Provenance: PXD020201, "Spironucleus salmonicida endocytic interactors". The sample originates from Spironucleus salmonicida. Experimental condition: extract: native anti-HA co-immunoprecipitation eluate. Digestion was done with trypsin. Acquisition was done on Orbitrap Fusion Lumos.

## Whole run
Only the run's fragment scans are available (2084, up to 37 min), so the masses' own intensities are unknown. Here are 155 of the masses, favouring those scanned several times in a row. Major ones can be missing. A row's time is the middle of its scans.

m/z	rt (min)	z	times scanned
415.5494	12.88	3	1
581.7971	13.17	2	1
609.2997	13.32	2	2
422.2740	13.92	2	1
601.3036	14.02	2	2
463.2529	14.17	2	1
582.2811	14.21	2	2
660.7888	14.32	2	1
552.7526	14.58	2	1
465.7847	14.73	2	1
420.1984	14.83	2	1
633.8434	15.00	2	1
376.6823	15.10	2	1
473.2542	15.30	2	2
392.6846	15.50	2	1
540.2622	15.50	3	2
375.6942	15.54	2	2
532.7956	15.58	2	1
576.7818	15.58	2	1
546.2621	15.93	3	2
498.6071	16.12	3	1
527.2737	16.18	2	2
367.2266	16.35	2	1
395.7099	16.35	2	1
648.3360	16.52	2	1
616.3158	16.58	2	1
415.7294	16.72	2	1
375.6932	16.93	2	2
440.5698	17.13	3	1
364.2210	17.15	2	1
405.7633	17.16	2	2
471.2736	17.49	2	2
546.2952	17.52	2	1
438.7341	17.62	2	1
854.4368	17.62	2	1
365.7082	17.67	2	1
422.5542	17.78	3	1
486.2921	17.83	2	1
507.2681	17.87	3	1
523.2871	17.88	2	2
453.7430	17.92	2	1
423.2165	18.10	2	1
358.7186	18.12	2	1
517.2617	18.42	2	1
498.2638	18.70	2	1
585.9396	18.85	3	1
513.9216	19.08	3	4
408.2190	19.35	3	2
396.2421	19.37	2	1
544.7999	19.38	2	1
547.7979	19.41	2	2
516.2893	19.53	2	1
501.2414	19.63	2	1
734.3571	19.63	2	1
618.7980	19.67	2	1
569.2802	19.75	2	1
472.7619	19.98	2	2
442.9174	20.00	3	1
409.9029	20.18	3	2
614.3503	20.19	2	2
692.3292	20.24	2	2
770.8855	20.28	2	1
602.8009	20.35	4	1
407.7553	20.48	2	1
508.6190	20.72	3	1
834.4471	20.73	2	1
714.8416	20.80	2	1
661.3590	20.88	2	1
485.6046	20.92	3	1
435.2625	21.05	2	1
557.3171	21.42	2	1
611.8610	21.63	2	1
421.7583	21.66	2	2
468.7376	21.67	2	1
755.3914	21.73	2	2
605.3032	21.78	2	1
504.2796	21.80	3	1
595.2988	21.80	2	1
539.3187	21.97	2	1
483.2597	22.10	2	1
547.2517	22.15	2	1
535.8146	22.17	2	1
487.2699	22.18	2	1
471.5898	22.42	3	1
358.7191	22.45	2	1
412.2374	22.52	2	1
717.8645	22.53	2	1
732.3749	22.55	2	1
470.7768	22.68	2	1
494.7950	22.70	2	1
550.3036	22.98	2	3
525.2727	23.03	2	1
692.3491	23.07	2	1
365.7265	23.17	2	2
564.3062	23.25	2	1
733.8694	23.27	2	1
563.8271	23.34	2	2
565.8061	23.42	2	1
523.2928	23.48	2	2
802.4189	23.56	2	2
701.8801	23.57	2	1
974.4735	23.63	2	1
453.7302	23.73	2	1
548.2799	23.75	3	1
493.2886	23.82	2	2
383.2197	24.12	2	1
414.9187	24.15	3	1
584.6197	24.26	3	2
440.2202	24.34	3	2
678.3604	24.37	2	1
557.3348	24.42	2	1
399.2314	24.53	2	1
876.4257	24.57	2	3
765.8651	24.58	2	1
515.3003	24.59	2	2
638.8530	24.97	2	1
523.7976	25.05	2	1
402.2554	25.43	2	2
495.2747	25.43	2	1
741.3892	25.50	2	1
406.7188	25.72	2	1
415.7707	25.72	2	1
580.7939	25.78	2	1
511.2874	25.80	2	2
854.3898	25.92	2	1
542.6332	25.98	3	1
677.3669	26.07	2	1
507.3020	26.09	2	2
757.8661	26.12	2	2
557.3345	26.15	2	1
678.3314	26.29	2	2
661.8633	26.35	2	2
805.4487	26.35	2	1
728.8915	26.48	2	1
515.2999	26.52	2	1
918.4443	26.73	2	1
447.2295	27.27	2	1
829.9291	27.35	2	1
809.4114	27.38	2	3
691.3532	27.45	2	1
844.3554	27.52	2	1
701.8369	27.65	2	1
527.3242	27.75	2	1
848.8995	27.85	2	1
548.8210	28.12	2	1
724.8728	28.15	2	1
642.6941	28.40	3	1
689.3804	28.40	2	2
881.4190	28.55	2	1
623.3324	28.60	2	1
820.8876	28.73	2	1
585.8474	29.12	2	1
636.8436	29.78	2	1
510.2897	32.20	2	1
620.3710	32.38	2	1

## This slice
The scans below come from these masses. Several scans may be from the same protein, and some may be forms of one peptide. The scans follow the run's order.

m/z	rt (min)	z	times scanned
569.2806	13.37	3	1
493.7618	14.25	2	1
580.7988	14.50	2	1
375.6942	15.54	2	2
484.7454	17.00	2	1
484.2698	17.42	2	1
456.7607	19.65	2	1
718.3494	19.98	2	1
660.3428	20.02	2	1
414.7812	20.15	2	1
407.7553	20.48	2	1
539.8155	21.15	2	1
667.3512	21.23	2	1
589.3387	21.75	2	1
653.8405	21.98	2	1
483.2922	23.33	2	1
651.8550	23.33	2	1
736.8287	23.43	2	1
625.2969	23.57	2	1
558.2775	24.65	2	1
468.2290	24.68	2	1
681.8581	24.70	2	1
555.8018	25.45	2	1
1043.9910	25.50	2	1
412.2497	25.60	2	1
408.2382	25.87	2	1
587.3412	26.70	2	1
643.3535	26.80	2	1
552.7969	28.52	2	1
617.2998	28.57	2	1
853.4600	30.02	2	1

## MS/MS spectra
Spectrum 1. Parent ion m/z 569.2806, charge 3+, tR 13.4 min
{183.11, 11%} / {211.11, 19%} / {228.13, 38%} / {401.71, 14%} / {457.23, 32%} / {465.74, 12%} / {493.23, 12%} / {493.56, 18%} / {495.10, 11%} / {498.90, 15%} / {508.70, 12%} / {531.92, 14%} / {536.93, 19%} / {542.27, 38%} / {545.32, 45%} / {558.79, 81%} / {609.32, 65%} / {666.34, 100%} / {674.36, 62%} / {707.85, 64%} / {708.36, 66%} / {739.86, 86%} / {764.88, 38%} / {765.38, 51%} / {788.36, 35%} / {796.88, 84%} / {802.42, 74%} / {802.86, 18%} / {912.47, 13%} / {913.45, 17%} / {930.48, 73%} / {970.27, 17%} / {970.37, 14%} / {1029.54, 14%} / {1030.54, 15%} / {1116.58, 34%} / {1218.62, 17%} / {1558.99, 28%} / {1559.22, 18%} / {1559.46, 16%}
Putative IDs:
  LNM(+15.99)NTSVQQEQNRK (prob. 99%)
Source protein: Dynein regulatory complex protein 10 (SS50377_10201, V6LYV3)
Peak annotations:
b2-NH3	211.11
b2	228.13
y6(2+)	401.71
y7-NH3(2+)	457.23
y7(2+)	465.74
y4	545.32
y9(2+)	558.79
y10(2+)	609.32
y11(2+)	666.34
y5	674.36
y12-CH4SO(2+)	707.85
y12-CH4SO(2+) isotope	708.36
y12(2+)	739.86
y13-CH4SO(2+)	764.88
y13-CH4SO(2+) isotope	765.38
y13-NH3(2+)	788.36
y13(2+)	796.88
y6	802.42
y7-H2O	912.47
y7-NH3	913.45
y7	930.48
y8	1029.54
y8 isotope	1030.54
y9	1116.58

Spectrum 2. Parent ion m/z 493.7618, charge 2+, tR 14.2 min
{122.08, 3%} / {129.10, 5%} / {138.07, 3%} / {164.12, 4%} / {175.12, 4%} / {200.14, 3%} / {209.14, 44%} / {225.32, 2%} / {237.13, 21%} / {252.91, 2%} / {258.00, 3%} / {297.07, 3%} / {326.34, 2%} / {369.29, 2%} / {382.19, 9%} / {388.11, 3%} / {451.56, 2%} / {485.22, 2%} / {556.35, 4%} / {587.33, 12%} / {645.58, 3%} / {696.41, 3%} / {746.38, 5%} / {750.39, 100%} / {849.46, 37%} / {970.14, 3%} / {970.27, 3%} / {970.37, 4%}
Putative IDs:
  HVYGQVGAR (prob. 99%)
Source protein: DNA-directed DNA polymerase alpha, DNA primase subunit (SS50377_14337, V6LPX9)
Peak annotations:
y1	175.12
a2	209.14
b2	237.13
b3-H2O	382.19
y6	587.33
y7	750.39
y8	849.46

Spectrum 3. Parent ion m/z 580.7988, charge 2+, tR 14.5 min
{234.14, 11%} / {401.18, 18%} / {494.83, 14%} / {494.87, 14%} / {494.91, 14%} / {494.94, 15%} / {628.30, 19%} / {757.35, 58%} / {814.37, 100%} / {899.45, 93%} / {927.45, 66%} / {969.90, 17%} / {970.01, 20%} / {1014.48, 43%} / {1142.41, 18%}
Putative IDs:
  REDQVEGISK (prob. 99%)
Source protein: Uncharacterized protein (SS50377_18540, V6LDC3)
Peak annotations:
y2	234.14
b3	401.18
b5	628.30
b6	757.35
b7	814.37
a8	899.45
b8	927.45
b9	1014.48

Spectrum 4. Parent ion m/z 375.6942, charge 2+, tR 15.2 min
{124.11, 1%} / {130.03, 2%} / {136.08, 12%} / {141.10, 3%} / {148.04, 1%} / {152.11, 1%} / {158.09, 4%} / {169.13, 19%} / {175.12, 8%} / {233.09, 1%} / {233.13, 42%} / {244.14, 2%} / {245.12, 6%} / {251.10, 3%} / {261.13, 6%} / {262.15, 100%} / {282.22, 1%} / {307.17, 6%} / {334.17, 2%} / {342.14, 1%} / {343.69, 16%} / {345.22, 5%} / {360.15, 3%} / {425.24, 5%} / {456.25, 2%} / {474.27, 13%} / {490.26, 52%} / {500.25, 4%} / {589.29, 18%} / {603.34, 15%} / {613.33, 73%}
Putative IDs: no confident match

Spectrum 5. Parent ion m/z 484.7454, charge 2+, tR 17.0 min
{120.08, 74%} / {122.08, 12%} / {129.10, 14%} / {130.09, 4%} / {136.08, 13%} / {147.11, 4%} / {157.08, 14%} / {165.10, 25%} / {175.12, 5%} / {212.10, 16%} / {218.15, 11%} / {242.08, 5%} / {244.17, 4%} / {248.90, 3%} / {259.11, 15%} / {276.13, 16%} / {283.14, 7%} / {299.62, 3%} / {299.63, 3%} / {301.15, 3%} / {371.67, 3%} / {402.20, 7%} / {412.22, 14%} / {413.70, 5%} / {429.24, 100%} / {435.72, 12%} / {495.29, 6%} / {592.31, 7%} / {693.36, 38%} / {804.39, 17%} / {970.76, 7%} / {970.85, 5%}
Putative IDs:
  FQTYPNAK (prob. 99%)
Source protein: Uncharacterized protein (SS50377_18540, V6LDC3)
Peak annotations:
imm. F	120.08
y1-H2O	129.10
y1-NH3	130.09
imm. Y	136.08
y1	147.11
int PN	212.10
y2	218.15
b2-NH3	259.11
b2	276.13
int PNA	283.14
y7-H2O(2+)	402.20
y4-NH3	412.22
y4	429.24
y5	592.31
y6	693.36
y7-NH3	804.39

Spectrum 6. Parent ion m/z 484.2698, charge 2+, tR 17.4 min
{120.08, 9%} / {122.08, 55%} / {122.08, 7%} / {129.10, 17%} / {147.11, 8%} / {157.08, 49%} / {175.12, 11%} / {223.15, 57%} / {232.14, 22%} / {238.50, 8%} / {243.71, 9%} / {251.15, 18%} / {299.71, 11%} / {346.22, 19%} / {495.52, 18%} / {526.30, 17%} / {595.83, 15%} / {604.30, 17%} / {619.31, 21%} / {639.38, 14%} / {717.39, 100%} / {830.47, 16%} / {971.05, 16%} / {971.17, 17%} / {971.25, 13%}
Putative IDs:
  HIIIGSDGR (prob. 99%)
Source protein: Phosphoacetylglucosamine mutase (SS50377_14999, V6LK31)
Peak annotations:
y1	175.12
a2	223.15
y2	232.14
b2	251.15
b3-H2O	346.22
y6	604.30
y7	717.39
y8	830.47

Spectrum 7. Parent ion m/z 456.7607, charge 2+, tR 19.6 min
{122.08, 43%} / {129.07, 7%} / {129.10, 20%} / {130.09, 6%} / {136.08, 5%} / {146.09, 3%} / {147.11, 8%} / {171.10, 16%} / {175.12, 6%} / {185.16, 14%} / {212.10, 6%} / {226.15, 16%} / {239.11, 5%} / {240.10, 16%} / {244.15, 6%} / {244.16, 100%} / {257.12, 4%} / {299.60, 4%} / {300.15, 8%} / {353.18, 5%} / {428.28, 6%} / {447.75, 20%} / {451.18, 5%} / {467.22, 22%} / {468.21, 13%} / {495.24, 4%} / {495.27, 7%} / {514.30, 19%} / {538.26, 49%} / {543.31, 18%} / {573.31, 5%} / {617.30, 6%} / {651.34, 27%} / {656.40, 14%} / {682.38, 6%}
Putative IDs:
  QQLDAIPK (prob. 99%)
Source protein: MDR-type permease (SS50377_12773, V6LSP1)
Peak annotations:
y1-H2O	129.10
y1-NH3	130.09
y1	147.11
y2-H2O	226.15
b2-H2O	239.11
b2-NH3	240.10
y2	244.16
b2	257.12
int LDA	300.15
b3-NH3	353.18
y4	428.28
precursor-H2O(2+)	447.75
b4-H2O	467.22
b4-NH3	468.21
b5-H2O	538.26
y5	543.31
b6-H2O	651.34
y6	656.40

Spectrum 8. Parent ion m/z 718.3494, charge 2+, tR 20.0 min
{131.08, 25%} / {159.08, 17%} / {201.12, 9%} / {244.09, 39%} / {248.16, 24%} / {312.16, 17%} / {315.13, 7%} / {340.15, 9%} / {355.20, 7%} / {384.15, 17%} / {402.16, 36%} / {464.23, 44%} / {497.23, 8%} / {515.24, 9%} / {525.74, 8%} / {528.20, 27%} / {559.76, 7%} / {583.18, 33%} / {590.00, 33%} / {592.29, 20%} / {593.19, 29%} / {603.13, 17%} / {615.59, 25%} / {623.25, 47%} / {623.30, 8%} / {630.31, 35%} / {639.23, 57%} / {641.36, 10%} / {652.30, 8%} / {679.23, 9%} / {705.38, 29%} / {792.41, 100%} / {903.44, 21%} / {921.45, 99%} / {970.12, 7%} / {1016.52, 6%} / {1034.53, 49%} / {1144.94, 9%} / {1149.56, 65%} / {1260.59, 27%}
Putative IDs:
  SAQDLESLQSETK (prob. 99%)
Source protein: Kinase, STE STE20 (SS50377_14859, V6LM38)
Peak annotations:
a2	131.08
b2	159.08
int SL	201.12
int QD	244.09
y2	248.16
int AQD	315.13
b4-H2O	384.15
b4	402.16
y4	464.23
b5-H2O	497.23
b5	515.24
y5	592.29
y11-H2O(2+)	630.31
y6	705.38
y7	792.41
y8-H2O	903.44
y8	921.45
y9-H2O	1016.52
y9	1034.53
y10	1149.56
y11-NH3	1260.59

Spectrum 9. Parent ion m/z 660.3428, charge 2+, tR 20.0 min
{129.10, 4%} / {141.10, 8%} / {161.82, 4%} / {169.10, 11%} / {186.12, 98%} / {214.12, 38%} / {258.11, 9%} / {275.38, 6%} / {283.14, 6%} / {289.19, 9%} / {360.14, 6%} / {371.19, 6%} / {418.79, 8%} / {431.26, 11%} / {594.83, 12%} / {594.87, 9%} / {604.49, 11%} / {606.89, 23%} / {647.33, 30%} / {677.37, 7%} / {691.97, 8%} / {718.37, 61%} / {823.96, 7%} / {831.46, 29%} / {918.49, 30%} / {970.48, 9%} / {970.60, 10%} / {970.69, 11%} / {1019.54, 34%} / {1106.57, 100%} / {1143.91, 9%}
Putative IDs:
  NVSTSLATDAAAAK (prob. 99%)
Source protein: Phosphoacetylglucosamine mutase (SS50377_14999, V6LK31)
Peak annotations:
y1-H2O	129.10
a2	186.12
b2	214.12
int DAA	258.11
b3-H2O	283.14
y3	289.19
y5	431.26
y7	647.33
y8	718.37
y9	831.46
y10	918.49
y11	1019.54
y12	1106.57

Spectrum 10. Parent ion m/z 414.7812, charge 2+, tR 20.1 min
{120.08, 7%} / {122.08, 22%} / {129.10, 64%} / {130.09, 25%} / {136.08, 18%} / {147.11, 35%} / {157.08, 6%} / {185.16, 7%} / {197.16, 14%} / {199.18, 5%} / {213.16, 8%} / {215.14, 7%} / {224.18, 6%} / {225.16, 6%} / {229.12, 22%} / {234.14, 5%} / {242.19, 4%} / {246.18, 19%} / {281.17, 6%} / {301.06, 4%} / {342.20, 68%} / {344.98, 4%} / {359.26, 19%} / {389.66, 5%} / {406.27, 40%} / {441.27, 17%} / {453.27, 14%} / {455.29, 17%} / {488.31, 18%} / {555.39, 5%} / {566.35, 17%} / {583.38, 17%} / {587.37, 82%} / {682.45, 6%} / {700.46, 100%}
Putative IDs:
  KLVELVK (prob. 50%)
  KIVELVK (prob. 50%)
The sequence fits with Ile and with Leu.
Source protein: NADH oxidase (SS50377_13934, V6LMU9)
Peak annotations for the leading candidate:
y1-H2O	129.10
y1-NH3	130.09
y1	147.11
int LV-CO	185.16
int LV	213.16
b2-H2O	224.18
b2-NH3	225.16
int VE	229.12
b2	242.19
y2	246.18
int LVE	342.20
y3	359.26
precursor-NH3(2+)	406.27
int VELV	441.27
b4-NH3	453.27
int LVEL	455.29
y4	488.31
a5	555.39
b5-NH3	566.35
b5	583.38
y5	587.37
b6	682.45
y6	700.46

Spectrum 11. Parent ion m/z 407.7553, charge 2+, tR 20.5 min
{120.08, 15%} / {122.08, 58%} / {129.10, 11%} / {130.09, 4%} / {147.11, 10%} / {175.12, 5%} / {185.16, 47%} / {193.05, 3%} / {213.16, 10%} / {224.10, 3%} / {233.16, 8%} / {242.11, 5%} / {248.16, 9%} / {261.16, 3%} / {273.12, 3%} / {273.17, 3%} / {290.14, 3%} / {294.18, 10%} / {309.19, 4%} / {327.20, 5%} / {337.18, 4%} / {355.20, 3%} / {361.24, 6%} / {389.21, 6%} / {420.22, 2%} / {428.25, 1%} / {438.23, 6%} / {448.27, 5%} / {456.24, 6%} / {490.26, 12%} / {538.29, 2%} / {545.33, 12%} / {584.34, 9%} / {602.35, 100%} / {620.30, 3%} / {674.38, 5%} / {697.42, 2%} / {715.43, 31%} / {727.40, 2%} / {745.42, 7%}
Putative IDs:
  VLGPSLTK (prob. 99%)
Source protein: Ribosomal protein L10a (SS50377_10136, V6LY04)
Peak annotations:
y1-H2O	129.10
y1-NH3	130.09
y1	147.11
a2	185.16
b2	213.16
int GPS-H2O	224.10
int GPS	242.11
y2	248.16
y5(2+)	273.17
int LGPS	355.20
y3	361.24
y4	448.27
y5	545.33
y6-H2O	584.34
y6	602.35
y7-H2O	697.42
y7	715.43

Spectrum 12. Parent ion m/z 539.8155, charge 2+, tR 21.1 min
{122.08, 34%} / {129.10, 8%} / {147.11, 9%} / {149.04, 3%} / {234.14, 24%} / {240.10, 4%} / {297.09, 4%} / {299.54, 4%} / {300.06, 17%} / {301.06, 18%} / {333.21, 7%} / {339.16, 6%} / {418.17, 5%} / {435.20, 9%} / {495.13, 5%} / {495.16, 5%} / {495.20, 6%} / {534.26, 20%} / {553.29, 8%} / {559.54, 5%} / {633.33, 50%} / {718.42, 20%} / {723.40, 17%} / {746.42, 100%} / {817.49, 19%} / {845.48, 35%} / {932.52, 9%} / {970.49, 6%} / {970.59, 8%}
Putative IDs:
  RYDVVLVSK (prob. 99%)
Source protein: Ribosomal protein L10a (SS50377_10136, V6LY04)
Peak annotations:
y1-H2O	129.10
y1	147.11
y2	234.14
y3	333.21
b3-NH3	418.17
b3	435.20
b4	534.26
b5	633.33
a6	718.42
b6	746.42
a7	817.49
b7	845.48
b8	932.52

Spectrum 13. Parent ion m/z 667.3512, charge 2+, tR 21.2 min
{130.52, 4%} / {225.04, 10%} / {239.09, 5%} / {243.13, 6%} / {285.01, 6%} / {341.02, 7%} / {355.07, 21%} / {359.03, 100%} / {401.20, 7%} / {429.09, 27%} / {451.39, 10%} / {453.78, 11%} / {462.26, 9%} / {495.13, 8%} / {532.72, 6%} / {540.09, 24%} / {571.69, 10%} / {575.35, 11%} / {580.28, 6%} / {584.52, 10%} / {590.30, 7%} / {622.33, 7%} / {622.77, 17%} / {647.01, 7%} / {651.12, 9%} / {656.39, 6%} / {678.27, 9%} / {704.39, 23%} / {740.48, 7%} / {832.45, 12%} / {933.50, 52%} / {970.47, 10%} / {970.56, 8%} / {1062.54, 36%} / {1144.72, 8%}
Putative IDs:
  ASLETQEITVSR (prob. 99%)
Source protein: Uncharacterized protein (SS50377_13600, V6LNV8)
Peak annotations:
b4	401.20
y4	462.26
y5	575.35
y6	704.39
y7	832.45
y8	933.50
y9	1062.54

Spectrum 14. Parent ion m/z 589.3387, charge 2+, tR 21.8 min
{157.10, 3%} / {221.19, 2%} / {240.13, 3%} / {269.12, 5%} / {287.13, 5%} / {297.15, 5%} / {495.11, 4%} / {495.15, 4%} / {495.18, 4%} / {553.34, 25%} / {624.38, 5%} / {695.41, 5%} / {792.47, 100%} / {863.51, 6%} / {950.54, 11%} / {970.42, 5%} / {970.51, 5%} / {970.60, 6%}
Putative IDs:
  VGASAPAAPALPR (prob. 99%)
Source protein: Uncharacterized protein (SS50377_22844, A0A9P8LVM6)
Peak annotations:
b2	157.10
int APA	240.13
int GASA	287.13
b4-H2O	297.15
y5	553.34
y6	624.38
y7	695.41
y8	792.47
y9	863.51
y10	950.54

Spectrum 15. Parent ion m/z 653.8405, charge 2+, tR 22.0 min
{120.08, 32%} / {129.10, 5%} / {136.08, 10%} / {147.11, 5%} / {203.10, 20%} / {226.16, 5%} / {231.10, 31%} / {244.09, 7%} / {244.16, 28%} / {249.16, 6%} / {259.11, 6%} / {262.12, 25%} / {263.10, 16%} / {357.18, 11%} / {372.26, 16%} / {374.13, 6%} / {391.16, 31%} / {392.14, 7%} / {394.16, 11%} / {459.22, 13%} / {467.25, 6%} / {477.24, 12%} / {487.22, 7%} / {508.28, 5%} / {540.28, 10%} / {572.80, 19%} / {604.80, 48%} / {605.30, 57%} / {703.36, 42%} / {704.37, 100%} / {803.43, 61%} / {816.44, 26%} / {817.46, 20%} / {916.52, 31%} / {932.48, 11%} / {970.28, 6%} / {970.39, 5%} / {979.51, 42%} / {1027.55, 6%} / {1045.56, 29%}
Putative IDs:
  FNELVVQNTSR (prob. 99%)
Source protein: Uncharacterized protein (SS50377_21279, A0A9P8S2H7)
Peak annotations:
imm. F	120.08
int NE	244.09
b2	262.12
int NEL	357.18
b3-NH3	374.13
b3	391.16
y4	477.24
b4-NH3	487.22
y5	605.30
y6	704.37
y7	803.43
y8	916.52
y9-H2O	1027.55
y9	1045.56

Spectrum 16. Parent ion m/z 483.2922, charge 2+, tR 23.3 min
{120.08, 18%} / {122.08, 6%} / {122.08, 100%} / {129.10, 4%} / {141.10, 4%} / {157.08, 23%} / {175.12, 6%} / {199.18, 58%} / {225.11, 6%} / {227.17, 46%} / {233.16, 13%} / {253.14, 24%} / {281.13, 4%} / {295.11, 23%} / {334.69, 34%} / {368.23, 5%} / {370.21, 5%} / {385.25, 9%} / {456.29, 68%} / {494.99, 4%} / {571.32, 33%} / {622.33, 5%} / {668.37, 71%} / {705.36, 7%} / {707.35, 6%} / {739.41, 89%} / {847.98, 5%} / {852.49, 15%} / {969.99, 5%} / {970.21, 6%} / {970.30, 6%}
Putative IDs:
  IIAPDAPLR (prob. 99%)
Source protein: Kinetochore protein nuf2 (SS50377_18250, V6LE26)
Peak annotations:
y1	175.12
a2	199.18
b2	227.17
y6(2+)	334.69
y3-NH3	368.23
y7(2+)	370.21
y3	385.25
y4	456.29
y5	571.32
y6	668.37
y7	739.41
y8	852.49

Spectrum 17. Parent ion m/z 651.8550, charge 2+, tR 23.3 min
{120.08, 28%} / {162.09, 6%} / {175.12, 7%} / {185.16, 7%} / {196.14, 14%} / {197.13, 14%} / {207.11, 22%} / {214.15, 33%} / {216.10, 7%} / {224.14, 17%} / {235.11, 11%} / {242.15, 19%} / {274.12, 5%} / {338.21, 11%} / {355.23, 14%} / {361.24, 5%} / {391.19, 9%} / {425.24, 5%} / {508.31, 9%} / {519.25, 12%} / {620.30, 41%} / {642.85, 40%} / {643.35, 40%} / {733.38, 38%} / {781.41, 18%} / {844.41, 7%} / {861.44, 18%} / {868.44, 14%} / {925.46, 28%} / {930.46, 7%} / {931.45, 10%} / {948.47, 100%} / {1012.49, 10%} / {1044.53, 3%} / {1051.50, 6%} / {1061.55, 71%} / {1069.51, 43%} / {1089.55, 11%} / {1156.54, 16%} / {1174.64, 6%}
Putative IDs:
  QLISQLTQSER (prob. 99%)
Source protein: Dynein regulatory complex protein 10 (SS50377_10201, V6LYV3)
Peak annotations:
y1	175.12
a2	214.15
int SQ	216.10
b2-H2O	224.14
b2	242.15
b3-NH3	338.21
b3	355.23
y3	391.19
b4-NH3	425.24
y4	519.25
y5	620.30
precursor-H2O(2+)	642.85
precursor-H2O(2+) isotope	643.35
y6	733.38
y7-NH3	844.41
y7	861.44
y8-H2O	930.46
y8-NH3	931.45
y8	948.47
y9-NH3	1044.53
y9	1061.55
y10	1174.64

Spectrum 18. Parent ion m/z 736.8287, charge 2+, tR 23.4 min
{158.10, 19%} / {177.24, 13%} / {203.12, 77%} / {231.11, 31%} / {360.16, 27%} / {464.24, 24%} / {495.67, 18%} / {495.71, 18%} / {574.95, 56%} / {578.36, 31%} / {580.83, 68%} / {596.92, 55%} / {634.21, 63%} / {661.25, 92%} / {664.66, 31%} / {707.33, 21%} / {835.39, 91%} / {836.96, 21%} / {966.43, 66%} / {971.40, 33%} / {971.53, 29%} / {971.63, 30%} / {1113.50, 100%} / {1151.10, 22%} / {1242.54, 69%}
Putative IDs:
  MVEFMQQDSTTR (prob. 99%)
Source protein: Vacuolar ATP synthase subunit E (SS50377_14869, V6LL66)
Peak annotations:
a2	203.12
b2	231.11
b3	360.16
y4	464.24
y6	707.33
y7	835.39
y8	966.43
y9	1113.50
y10	1242.54

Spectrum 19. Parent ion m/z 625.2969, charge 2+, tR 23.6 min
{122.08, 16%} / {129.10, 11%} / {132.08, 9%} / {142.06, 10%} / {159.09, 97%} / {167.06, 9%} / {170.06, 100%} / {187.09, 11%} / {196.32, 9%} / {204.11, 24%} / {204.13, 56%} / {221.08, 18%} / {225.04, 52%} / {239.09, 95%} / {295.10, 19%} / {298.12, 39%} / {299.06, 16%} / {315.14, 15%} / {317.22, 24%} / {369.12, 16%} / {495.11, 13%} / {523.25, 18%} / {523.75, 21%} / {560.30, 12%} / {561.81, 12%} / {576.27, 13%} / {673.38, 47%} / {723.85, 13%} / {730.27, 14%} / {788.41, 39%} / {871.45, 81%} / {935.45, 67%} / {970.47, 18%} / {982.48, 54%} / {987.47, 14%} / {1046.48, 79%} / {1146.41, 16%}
Putative IDs:
  WQM(+15.99)DLNELGK (prob. 99%)
Source protein: Eukaryotic peptide chain release factor subunit 1 (SS50377_14620, V6LP21)
Peak annotations:
y1-H2O	129.10
imm. W	159.09
y2	204.13
b2-NH3	298.12
b2	315.14
y3	317.22
y9-H2O(2+)	523.25
y9-H2O(2+) isotope	523.75
y5	560.30
y6	673.38
y7	788.41
y8-CH4SO	871.45
y8	935.45

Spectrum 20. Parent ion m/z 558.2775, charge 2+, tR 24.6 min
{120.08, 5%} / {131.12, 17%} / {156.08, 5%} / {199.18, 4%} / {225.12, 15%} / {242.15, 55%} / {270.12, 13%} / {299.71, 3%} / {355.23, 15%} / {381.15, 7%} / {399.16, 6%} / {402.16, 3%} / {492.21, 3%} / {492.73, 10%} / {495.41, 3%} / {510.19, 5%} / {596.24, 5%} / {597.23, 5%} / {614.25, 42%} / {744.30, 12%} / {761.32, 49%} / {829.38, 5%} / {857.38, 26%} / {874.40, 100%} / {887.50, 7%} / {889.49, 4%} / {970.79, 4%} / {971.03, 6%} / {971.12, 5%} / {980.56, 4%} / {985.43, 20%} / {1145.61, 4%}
Putative IDs:
  LQLFSQENH (prob. 99%)
Source protein: Kinase, STE STE20 (SS50377_14859, V6LM38)
Peak annotations:
imm. F	120.08
y1	156.08
b2-NH3	225.12
b2	242.15
y2	270.12
b3	355.23
y3-H2O	381.15
y3	399.16
int FSQE	492.21
y8-H2O(2+)	492.73
y4-NH3	510.19
y5-H2O	596.24
y5-NH3	597.23
y5	614.25
y6-NH3	744.30
y6	761.32
y7-NH3	857.38
y7	874.40
y8-NH3	985.43

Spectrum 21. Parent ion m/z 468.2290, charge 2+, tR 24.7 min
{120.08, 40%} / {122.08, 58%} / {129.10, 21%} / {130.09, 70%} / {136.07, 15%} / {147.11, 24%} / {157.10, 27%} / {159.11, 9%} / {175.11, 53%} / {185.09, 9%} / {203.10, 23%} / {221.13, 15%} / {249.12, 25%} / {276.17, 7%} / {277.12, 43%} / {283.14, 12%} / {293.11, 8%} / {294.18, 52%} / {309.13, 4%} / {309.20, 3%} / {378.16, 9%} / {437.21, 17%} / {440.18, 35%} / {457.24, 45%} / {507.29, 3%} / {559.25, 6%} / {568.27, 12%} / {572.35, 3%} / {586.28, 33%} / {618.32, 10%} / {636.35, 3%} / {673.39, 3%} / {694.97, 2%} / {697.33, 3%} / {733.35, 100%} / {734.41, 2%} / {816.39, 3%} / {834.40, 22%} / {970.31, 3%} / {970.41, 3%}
Putative IDs:
  TTFEYFK (prob. 99%)
Source protein: Uncharacterized protein (SS50377_18540, V6LDC3)
Peak annotations:
imm. F	120.08
y1-H2O	129.10
y1-NH3	130.09
imm. Y	136.07
y1	147.11
a2	175.11
b2-H2O	185.09
b2	203.10
int TF-CO	221.13
int TF	249.12
y2-H2O	276.17
int FE	277.12
int EY	293.11
y2	294.18
int TFE	378.16
int FEY	440.18
y3	457.24
y4-H2O	568.27
y4	586.28
y5	733.35
y6-H2O	816.39
y6	834.40

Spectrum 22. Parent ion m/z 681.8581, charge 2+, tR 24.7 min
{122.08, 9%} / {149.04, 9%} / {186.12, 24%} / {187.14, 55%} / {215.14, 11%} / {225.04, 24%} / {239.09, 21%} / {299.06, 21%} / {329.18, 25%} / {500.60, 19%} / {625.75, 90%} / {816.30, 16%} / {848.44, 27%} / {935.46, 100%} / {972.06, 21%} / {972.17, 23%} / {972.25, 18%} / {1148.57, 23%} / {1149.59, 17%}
Putative IDs:
  TLNVSGLDSESLK (prob. 90%)
Source protein: Uncharacterized protein (SS50377_18667, V6LC72)
Peak annotations:
a2	187.14
b2	215.14
b3	329.18
y8	848.44
y9	935.46
y11	1148.57

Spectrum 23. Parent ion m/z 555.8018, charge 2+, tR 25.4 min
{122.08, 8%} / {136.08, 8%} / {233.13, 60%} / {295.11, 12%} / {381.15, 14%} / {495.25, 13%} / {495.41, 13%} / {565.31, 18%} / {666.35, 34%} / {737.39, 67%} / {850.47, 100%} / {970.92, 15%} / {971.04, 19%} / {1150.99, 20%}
Putative IDs:
  M(+15.99)IIATFSGVR (prob. 90%)
Source protein: Phosphoacetylglucosamine mutase (SS50377_14999, V6LK31)
Peak annotations:
a2	233.13
y5	565.31
y6	666.35
y7	737.39
y8	850.47

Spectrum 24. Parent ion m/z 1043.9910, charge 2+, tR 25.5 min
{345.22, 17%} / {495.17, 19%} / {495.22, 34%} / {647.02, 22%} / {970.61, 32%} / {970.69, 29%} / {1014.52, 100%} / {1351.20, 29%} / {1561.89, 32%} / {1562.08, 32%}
Putative IDs:
  LYTSQEFGM(+15.99)PEQVTDGIR (prob. 60%)
Source protein: Uncharacterized protein (SS50377_18540, V6LDC3), if the peptide is right
Peak annotations:
y3	345.22
y9	1014.52

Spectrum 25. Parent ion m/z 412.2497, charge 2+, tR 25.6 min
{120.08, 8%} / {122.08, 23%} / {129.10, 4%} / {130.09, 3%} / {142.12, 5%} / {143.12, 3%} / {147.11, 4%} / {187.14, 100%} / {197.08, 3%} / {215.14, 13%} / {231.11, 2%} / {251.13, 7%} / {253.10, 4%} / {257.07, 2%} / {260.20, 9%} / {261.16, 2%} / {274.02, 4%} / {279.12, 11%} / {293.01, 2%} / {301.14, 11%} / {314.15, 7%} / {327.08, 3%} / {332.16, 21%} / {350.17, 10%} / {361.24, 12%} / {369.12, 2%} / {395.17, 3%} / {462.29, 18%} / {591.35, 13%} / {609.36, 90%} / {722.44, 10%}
Putative IDs:
  TLFTTLK (prob. 99%)
Source protein: Methionine aminopeptidase (SS50377_12390, V6LT20)
Peak annotations:
imm. F	120.08
y1-H2O	129.10
y1-NH3	130.09
y1	147.11
a2	187.14
b2	215.14
y2	260.20
int LF	261.16
int FTT-H2O	332.16
int FTT	350.17
y3	361.24
y4	462.29
y5-H2O	591.35
y5	609.36
y6	722.44

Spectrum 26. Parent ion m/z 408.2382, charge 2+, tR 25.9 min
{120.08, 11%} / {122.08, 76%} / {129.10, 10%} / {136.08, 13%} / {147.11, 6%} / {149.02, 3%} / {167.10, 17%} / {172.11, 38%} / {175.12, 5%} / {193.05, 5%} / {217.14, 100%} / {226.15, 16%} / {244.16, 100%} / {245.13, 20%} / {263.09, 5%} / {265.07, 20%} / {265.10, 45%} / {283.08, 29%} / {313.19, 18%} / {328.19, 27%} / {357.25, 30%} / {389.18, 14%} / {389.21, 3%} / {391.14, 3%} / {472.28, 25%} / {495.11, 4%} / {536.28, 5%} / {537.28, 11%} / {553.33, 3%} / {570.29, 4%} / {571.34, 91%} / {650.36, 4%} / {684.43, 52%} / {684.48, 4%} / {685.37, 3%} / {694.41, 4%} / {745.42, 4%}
Putative IDs:
  MLVDLPK (prob. 99%)
Source protein: Eukaryotic peptide chain release factor subunit 1 (SS50377_14620, V6LP21)
Peak annotations:
y1-H2O	129.10
y1	147.11
a2	217.14
y2-H2O	226.15
y2	244.16
b2	245.13
int LVD	328.19
y3	357.25
y4	472.28
y5-H2O	553.33
y5	571.34
y6	684.43

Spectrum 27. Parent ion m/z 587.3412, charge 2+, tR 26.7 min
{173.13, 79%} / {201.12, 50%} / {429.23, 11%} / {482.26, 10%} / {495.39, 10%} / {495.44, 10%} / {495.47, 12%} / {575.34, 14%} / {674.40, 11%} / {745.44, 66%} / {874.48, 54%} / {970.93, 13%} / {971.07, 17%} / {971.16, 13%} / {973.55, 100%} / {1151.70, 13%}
Putative IDs:
  TVVEAVETVVK (prob. 99%)
Source protein: Ribosomal protein L10a (SS50377_10136, V6LY04)
Peak annotations:
a2	173.13
b2	201.12
b4	429.23
b5-H2O	482.26
y5	575.34
y6	674.40
y7	745.44
y8	874.48
y9	973.55

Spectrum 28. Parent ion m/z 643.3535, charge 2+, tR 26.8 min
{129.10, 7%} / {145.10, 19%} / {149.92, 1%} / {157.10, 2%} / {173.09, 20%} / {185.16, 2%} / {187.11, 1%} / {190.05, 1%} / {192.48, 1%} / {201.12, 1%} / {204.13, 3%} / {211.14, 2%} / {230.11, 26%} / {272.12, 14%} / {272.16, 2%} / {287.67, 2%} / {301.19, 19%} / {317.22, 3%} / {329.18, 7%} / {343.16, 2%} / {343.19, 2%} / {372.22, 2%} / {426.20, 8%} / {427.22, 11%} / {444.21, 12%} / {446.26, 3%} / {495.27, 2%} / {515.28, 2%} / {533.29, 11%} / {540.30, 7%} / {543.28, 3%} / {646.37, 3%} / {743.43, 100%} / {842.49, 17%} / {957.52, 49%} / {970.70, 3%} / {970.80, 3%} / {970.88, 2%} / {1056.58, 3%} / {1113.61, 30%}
Putative IDs:
  TAGVDVPLSELGK (prob. 99%)
Source protein: Methionine aminopeptidase (SS50377_12390, V6LT20)
Peak annotations:
y1-H2O	129.10
a2	145.10
int GV	157.10
b2	173.09
y2-NH3	187.11
int LS	201.12
y2	204.13
int PL	211.14
b3	230.11
int GVD	272.12
a4	301.19
y3	317.22
b4	329.18
int AGVD	343.16
y7(2+)	372.22
b5-H2O	426.20
int PLSE	427.22
b5	444.21
y4	446.26
y5-H2O	515.28
y5	533.29
int PLSEL	540.30
b6	543.28
y6	646.37
y7	743.43
y8	842.49
y9	957.52
y10	1056.58
y11	1113.61

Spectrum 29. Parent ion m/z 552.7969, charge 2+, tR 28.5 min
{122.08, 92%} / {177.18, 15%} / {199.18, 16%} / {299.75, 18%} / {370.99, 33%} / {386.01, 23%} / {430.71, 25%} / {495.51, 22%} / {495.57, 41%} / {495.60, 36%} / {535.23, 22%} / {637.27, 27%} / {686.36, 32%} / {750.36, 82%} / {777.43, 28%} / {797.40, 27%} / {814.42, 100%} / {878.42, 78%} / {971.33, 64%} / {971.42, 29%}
Putative IDs:
  LLQLEM(+15.99)WR (prob. 85%)
Source protein: Eukaryotic peptide chain release factor subunit 1 (SS50377_14620, V6LP21)
Peak annotations:
a2	199.18
y6-H2O(2+)	430.71
y4	637.27
y5	750.36
y6-CH4SO	814.42
y6	878.42

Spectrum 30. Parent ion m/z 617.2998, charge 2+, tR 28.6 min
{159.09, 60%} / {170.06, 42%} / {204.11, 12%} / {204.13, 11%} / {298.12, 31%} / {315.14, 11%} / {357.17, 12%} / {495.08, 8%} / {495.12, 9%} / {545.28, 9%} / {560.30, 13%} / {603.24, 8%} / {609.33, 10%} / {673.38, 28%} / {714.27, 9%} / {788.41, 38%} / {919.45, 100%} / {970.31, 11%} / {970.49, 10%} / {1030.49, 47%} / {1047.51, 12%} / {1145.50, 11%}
Compared with scan 19, this peptide measures about 15.99 Da lighter. The peaks in common include scan 19's b2, y2, y5, y6 and y7. Moved by the same mass: scan 19's y8 to 919.45.
Putative IDs:
  WQMDLNELGK (prob. 99%)
Source protein: Eukaryotic peptide chain release factor subunit 1 (SS50377_14620, V6LP21)
Peak annotations:
imm. W	159.09
y2	204.13
b2-NH3	298.12
b2	315.14
int LNE	357.17
y5	560.30
y6	673.38
y7	788.41
y8	919.45
y9	1047.51

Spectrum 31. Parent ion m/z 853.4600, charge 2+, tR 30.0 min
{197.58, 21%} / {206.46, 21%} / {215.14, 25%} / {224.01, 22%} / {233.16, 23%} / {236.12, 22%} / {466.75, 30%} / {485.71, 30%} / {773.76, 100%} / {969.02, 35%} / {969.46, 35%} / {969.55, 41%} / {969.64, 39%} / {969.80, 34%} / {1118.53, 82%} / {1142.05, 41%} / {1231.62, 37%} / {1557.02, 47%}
Putative IDs:
  TILFLNTSNSPTIER (prob. 60%)
Source protein: Vacuolar ATP synthase subunit B (SS50377_13022, V6LQL3), if the peptide is right
Peak annotations:
b2	215.14
y10	1118.53
y11	1231.62

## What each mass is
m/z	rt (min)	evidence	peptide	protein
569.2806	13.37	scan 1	LNM(+15.99)NTSVQQEQNRK	Dynein regulatory complex protein 10 (V6LYV3)
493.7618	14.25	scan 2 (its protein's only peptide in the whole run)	HVYGQVGAR	DNA-directed DNA polymerase alpha, DNA primase subunit (V6LPX9) (rests on one peptide)
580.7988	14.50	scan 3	REDQVEGISK	Uncharacterized protein (V6LDC3)
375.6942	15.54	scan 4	unknown	-
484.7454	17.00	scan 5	FQTYPNAK	Uncharacterized protein (V6LDC3)
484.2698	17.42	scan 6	HIIIGSDGR	Phosphoacetylglucosamine mutase (V6LK31)
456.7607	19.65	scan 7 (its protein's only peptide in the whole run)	QQLDAIPK	MDR-type permease (V6LSP1) (rests on one peptide)
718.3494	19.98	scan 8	SAQDLESLQSETK	Kinase, STE STE20 (V6LM38)
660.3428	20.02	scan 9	NVSTSLATDAAAAK	Phosphoacetylglucosamine mutase (V6LK31)
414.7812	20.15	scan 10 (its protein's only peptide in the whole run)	KLVELVK (I or L uncertain)	NADH oxidase (V6LMU9) (rests on one peptide)
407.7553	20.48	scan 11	VLGPSLTK	Ribosomal protein L10a (V6LY04)
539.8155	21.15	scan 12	RYDVVLVSK	Ribosomal protein L10a (V6LY04)
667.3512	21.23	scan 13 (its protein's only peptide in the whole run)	ASLETQEITVSR	Uncharacterized protein (V6LNV8) (rests on one peptide)
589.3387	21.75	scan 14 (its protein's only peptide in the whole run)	VGASAPAAPALPR	Uncharacterized protein (A0A9P8LVM6) (rests on one peptide)
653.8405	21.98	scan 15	FNELVVQNTSR	Uncharacterized protein (A0A9P8S2H7)
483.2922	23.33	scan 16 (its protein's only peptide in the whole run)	IIAPDAPLR	Kinetochore protein nuf2 (V6LE26) (rests on one peptide)
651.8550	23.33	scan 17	QLISQLTQSER	Dynein regulatory complex protein 10 (V6LYV3)
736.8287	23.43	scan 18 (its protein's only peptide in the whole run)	MVEFMQQDSTTR	Vacuolar ATP synthase subunit E (V6LL66) (rests on one peptide)
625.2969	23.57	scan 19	WQM(+15.99)DLNELGK	Eukaryotic peptide chain release factor subunit 1 (V6LP21)
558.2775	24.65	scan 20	LQLFSQENH	Kinase, STE STE20 (V6LM38)
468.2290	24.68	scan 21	TTFEYFK	Uncharacterized protein (V6LDC3)
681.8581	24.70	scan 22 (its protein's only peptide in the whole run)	TLNVSGLDSESLK	Uncharacterized protein (V6LC72) (rests on one peptide)
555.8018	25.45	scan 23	M(+15.99)IIATFSGVR	Phosphoacetylglucosamine mutase (V6LK31)
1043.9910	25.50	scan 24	LYTSQEFGM(+15.99)PEQVTDGIR (uncertain)	Uncharacterized protein (V6LDC3), if the peptide is right
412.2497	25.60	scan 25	TLFTTLK	Methionine aminopeptidase (V6LT20)
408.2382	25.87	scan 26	MLVDLPK	Eukaryotic peptide chain release factor subunit 1 (V6LP21)
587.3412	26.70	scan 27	TVVEAVETVVK	Ribosomal protein L10a (V6LY04)
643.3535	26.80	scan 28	TAGVDVPLSELGK	Methionine aminopeptidase (V6LT20)
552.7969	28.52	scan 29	LLQLEM(+15.99)WR	Eukaryotic peptide chain release factor subunit 1 (V6LP21)
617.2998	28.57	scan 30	WQMDLNELGK	Eukaryotic peptide chain release factor subunit 1 (V6LP21)
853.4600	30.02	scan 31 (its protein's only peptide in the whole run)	TILFLNTSNSPTIER (uncertain)	Vacuolar ATP synthase subunit B (V6LQL3), if the peptide is right (rests on one peptide)

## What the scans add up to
- Scans 1 and 17: 2 peptides of Dynein regulatory complex protein 10 (SS50377_10201, V6LYV3). These scans cover residues 182-206 of its 395 residues.
- Scans 3, 5 and 21: 3 peptides of Uncharacterized protein (SS50377_18540, V6LDC3). These scans cover residues 57-64, 207-213 and 273-282 of its 456 residues. Scan 24 may belong here too.
- Scans 6, 9 and 23: 3 peptides of Phosphoacetylglucosamine mutase (SS50377_14999, V6LK31). These scans cover residues 1-10, 39-47 and 292-305 of its 464 residues.
- Scans 8 and 20: 2 peptides of Kinase, STE STE20 (SS50377_14859, V6LM38). These scans cover residues 49-61 and 388-396 of its 396 residues.
- Scans 11, 12 and 27: 3 peptides of Ribosomal protein L10a (SS50377_10136, V6LY04). These scans cover residues 7-17, 105-113 and 122-129 of its 216 residues.
- Scans 19, 26, 29 and 30: 3 peptides of Eukaryotic peptide chain release factor subunit 1 (SS50377_14620, V6LP21). These scans cover residues 6-13, 168-174 and 410-419 of its 437 residues.
- Scans 25 and 28: 2 peptides of Methionine aminopeptidase (SS50377_12390, V6LT20). These scans cover residues 156-168 and 268-274 of its 345 residues.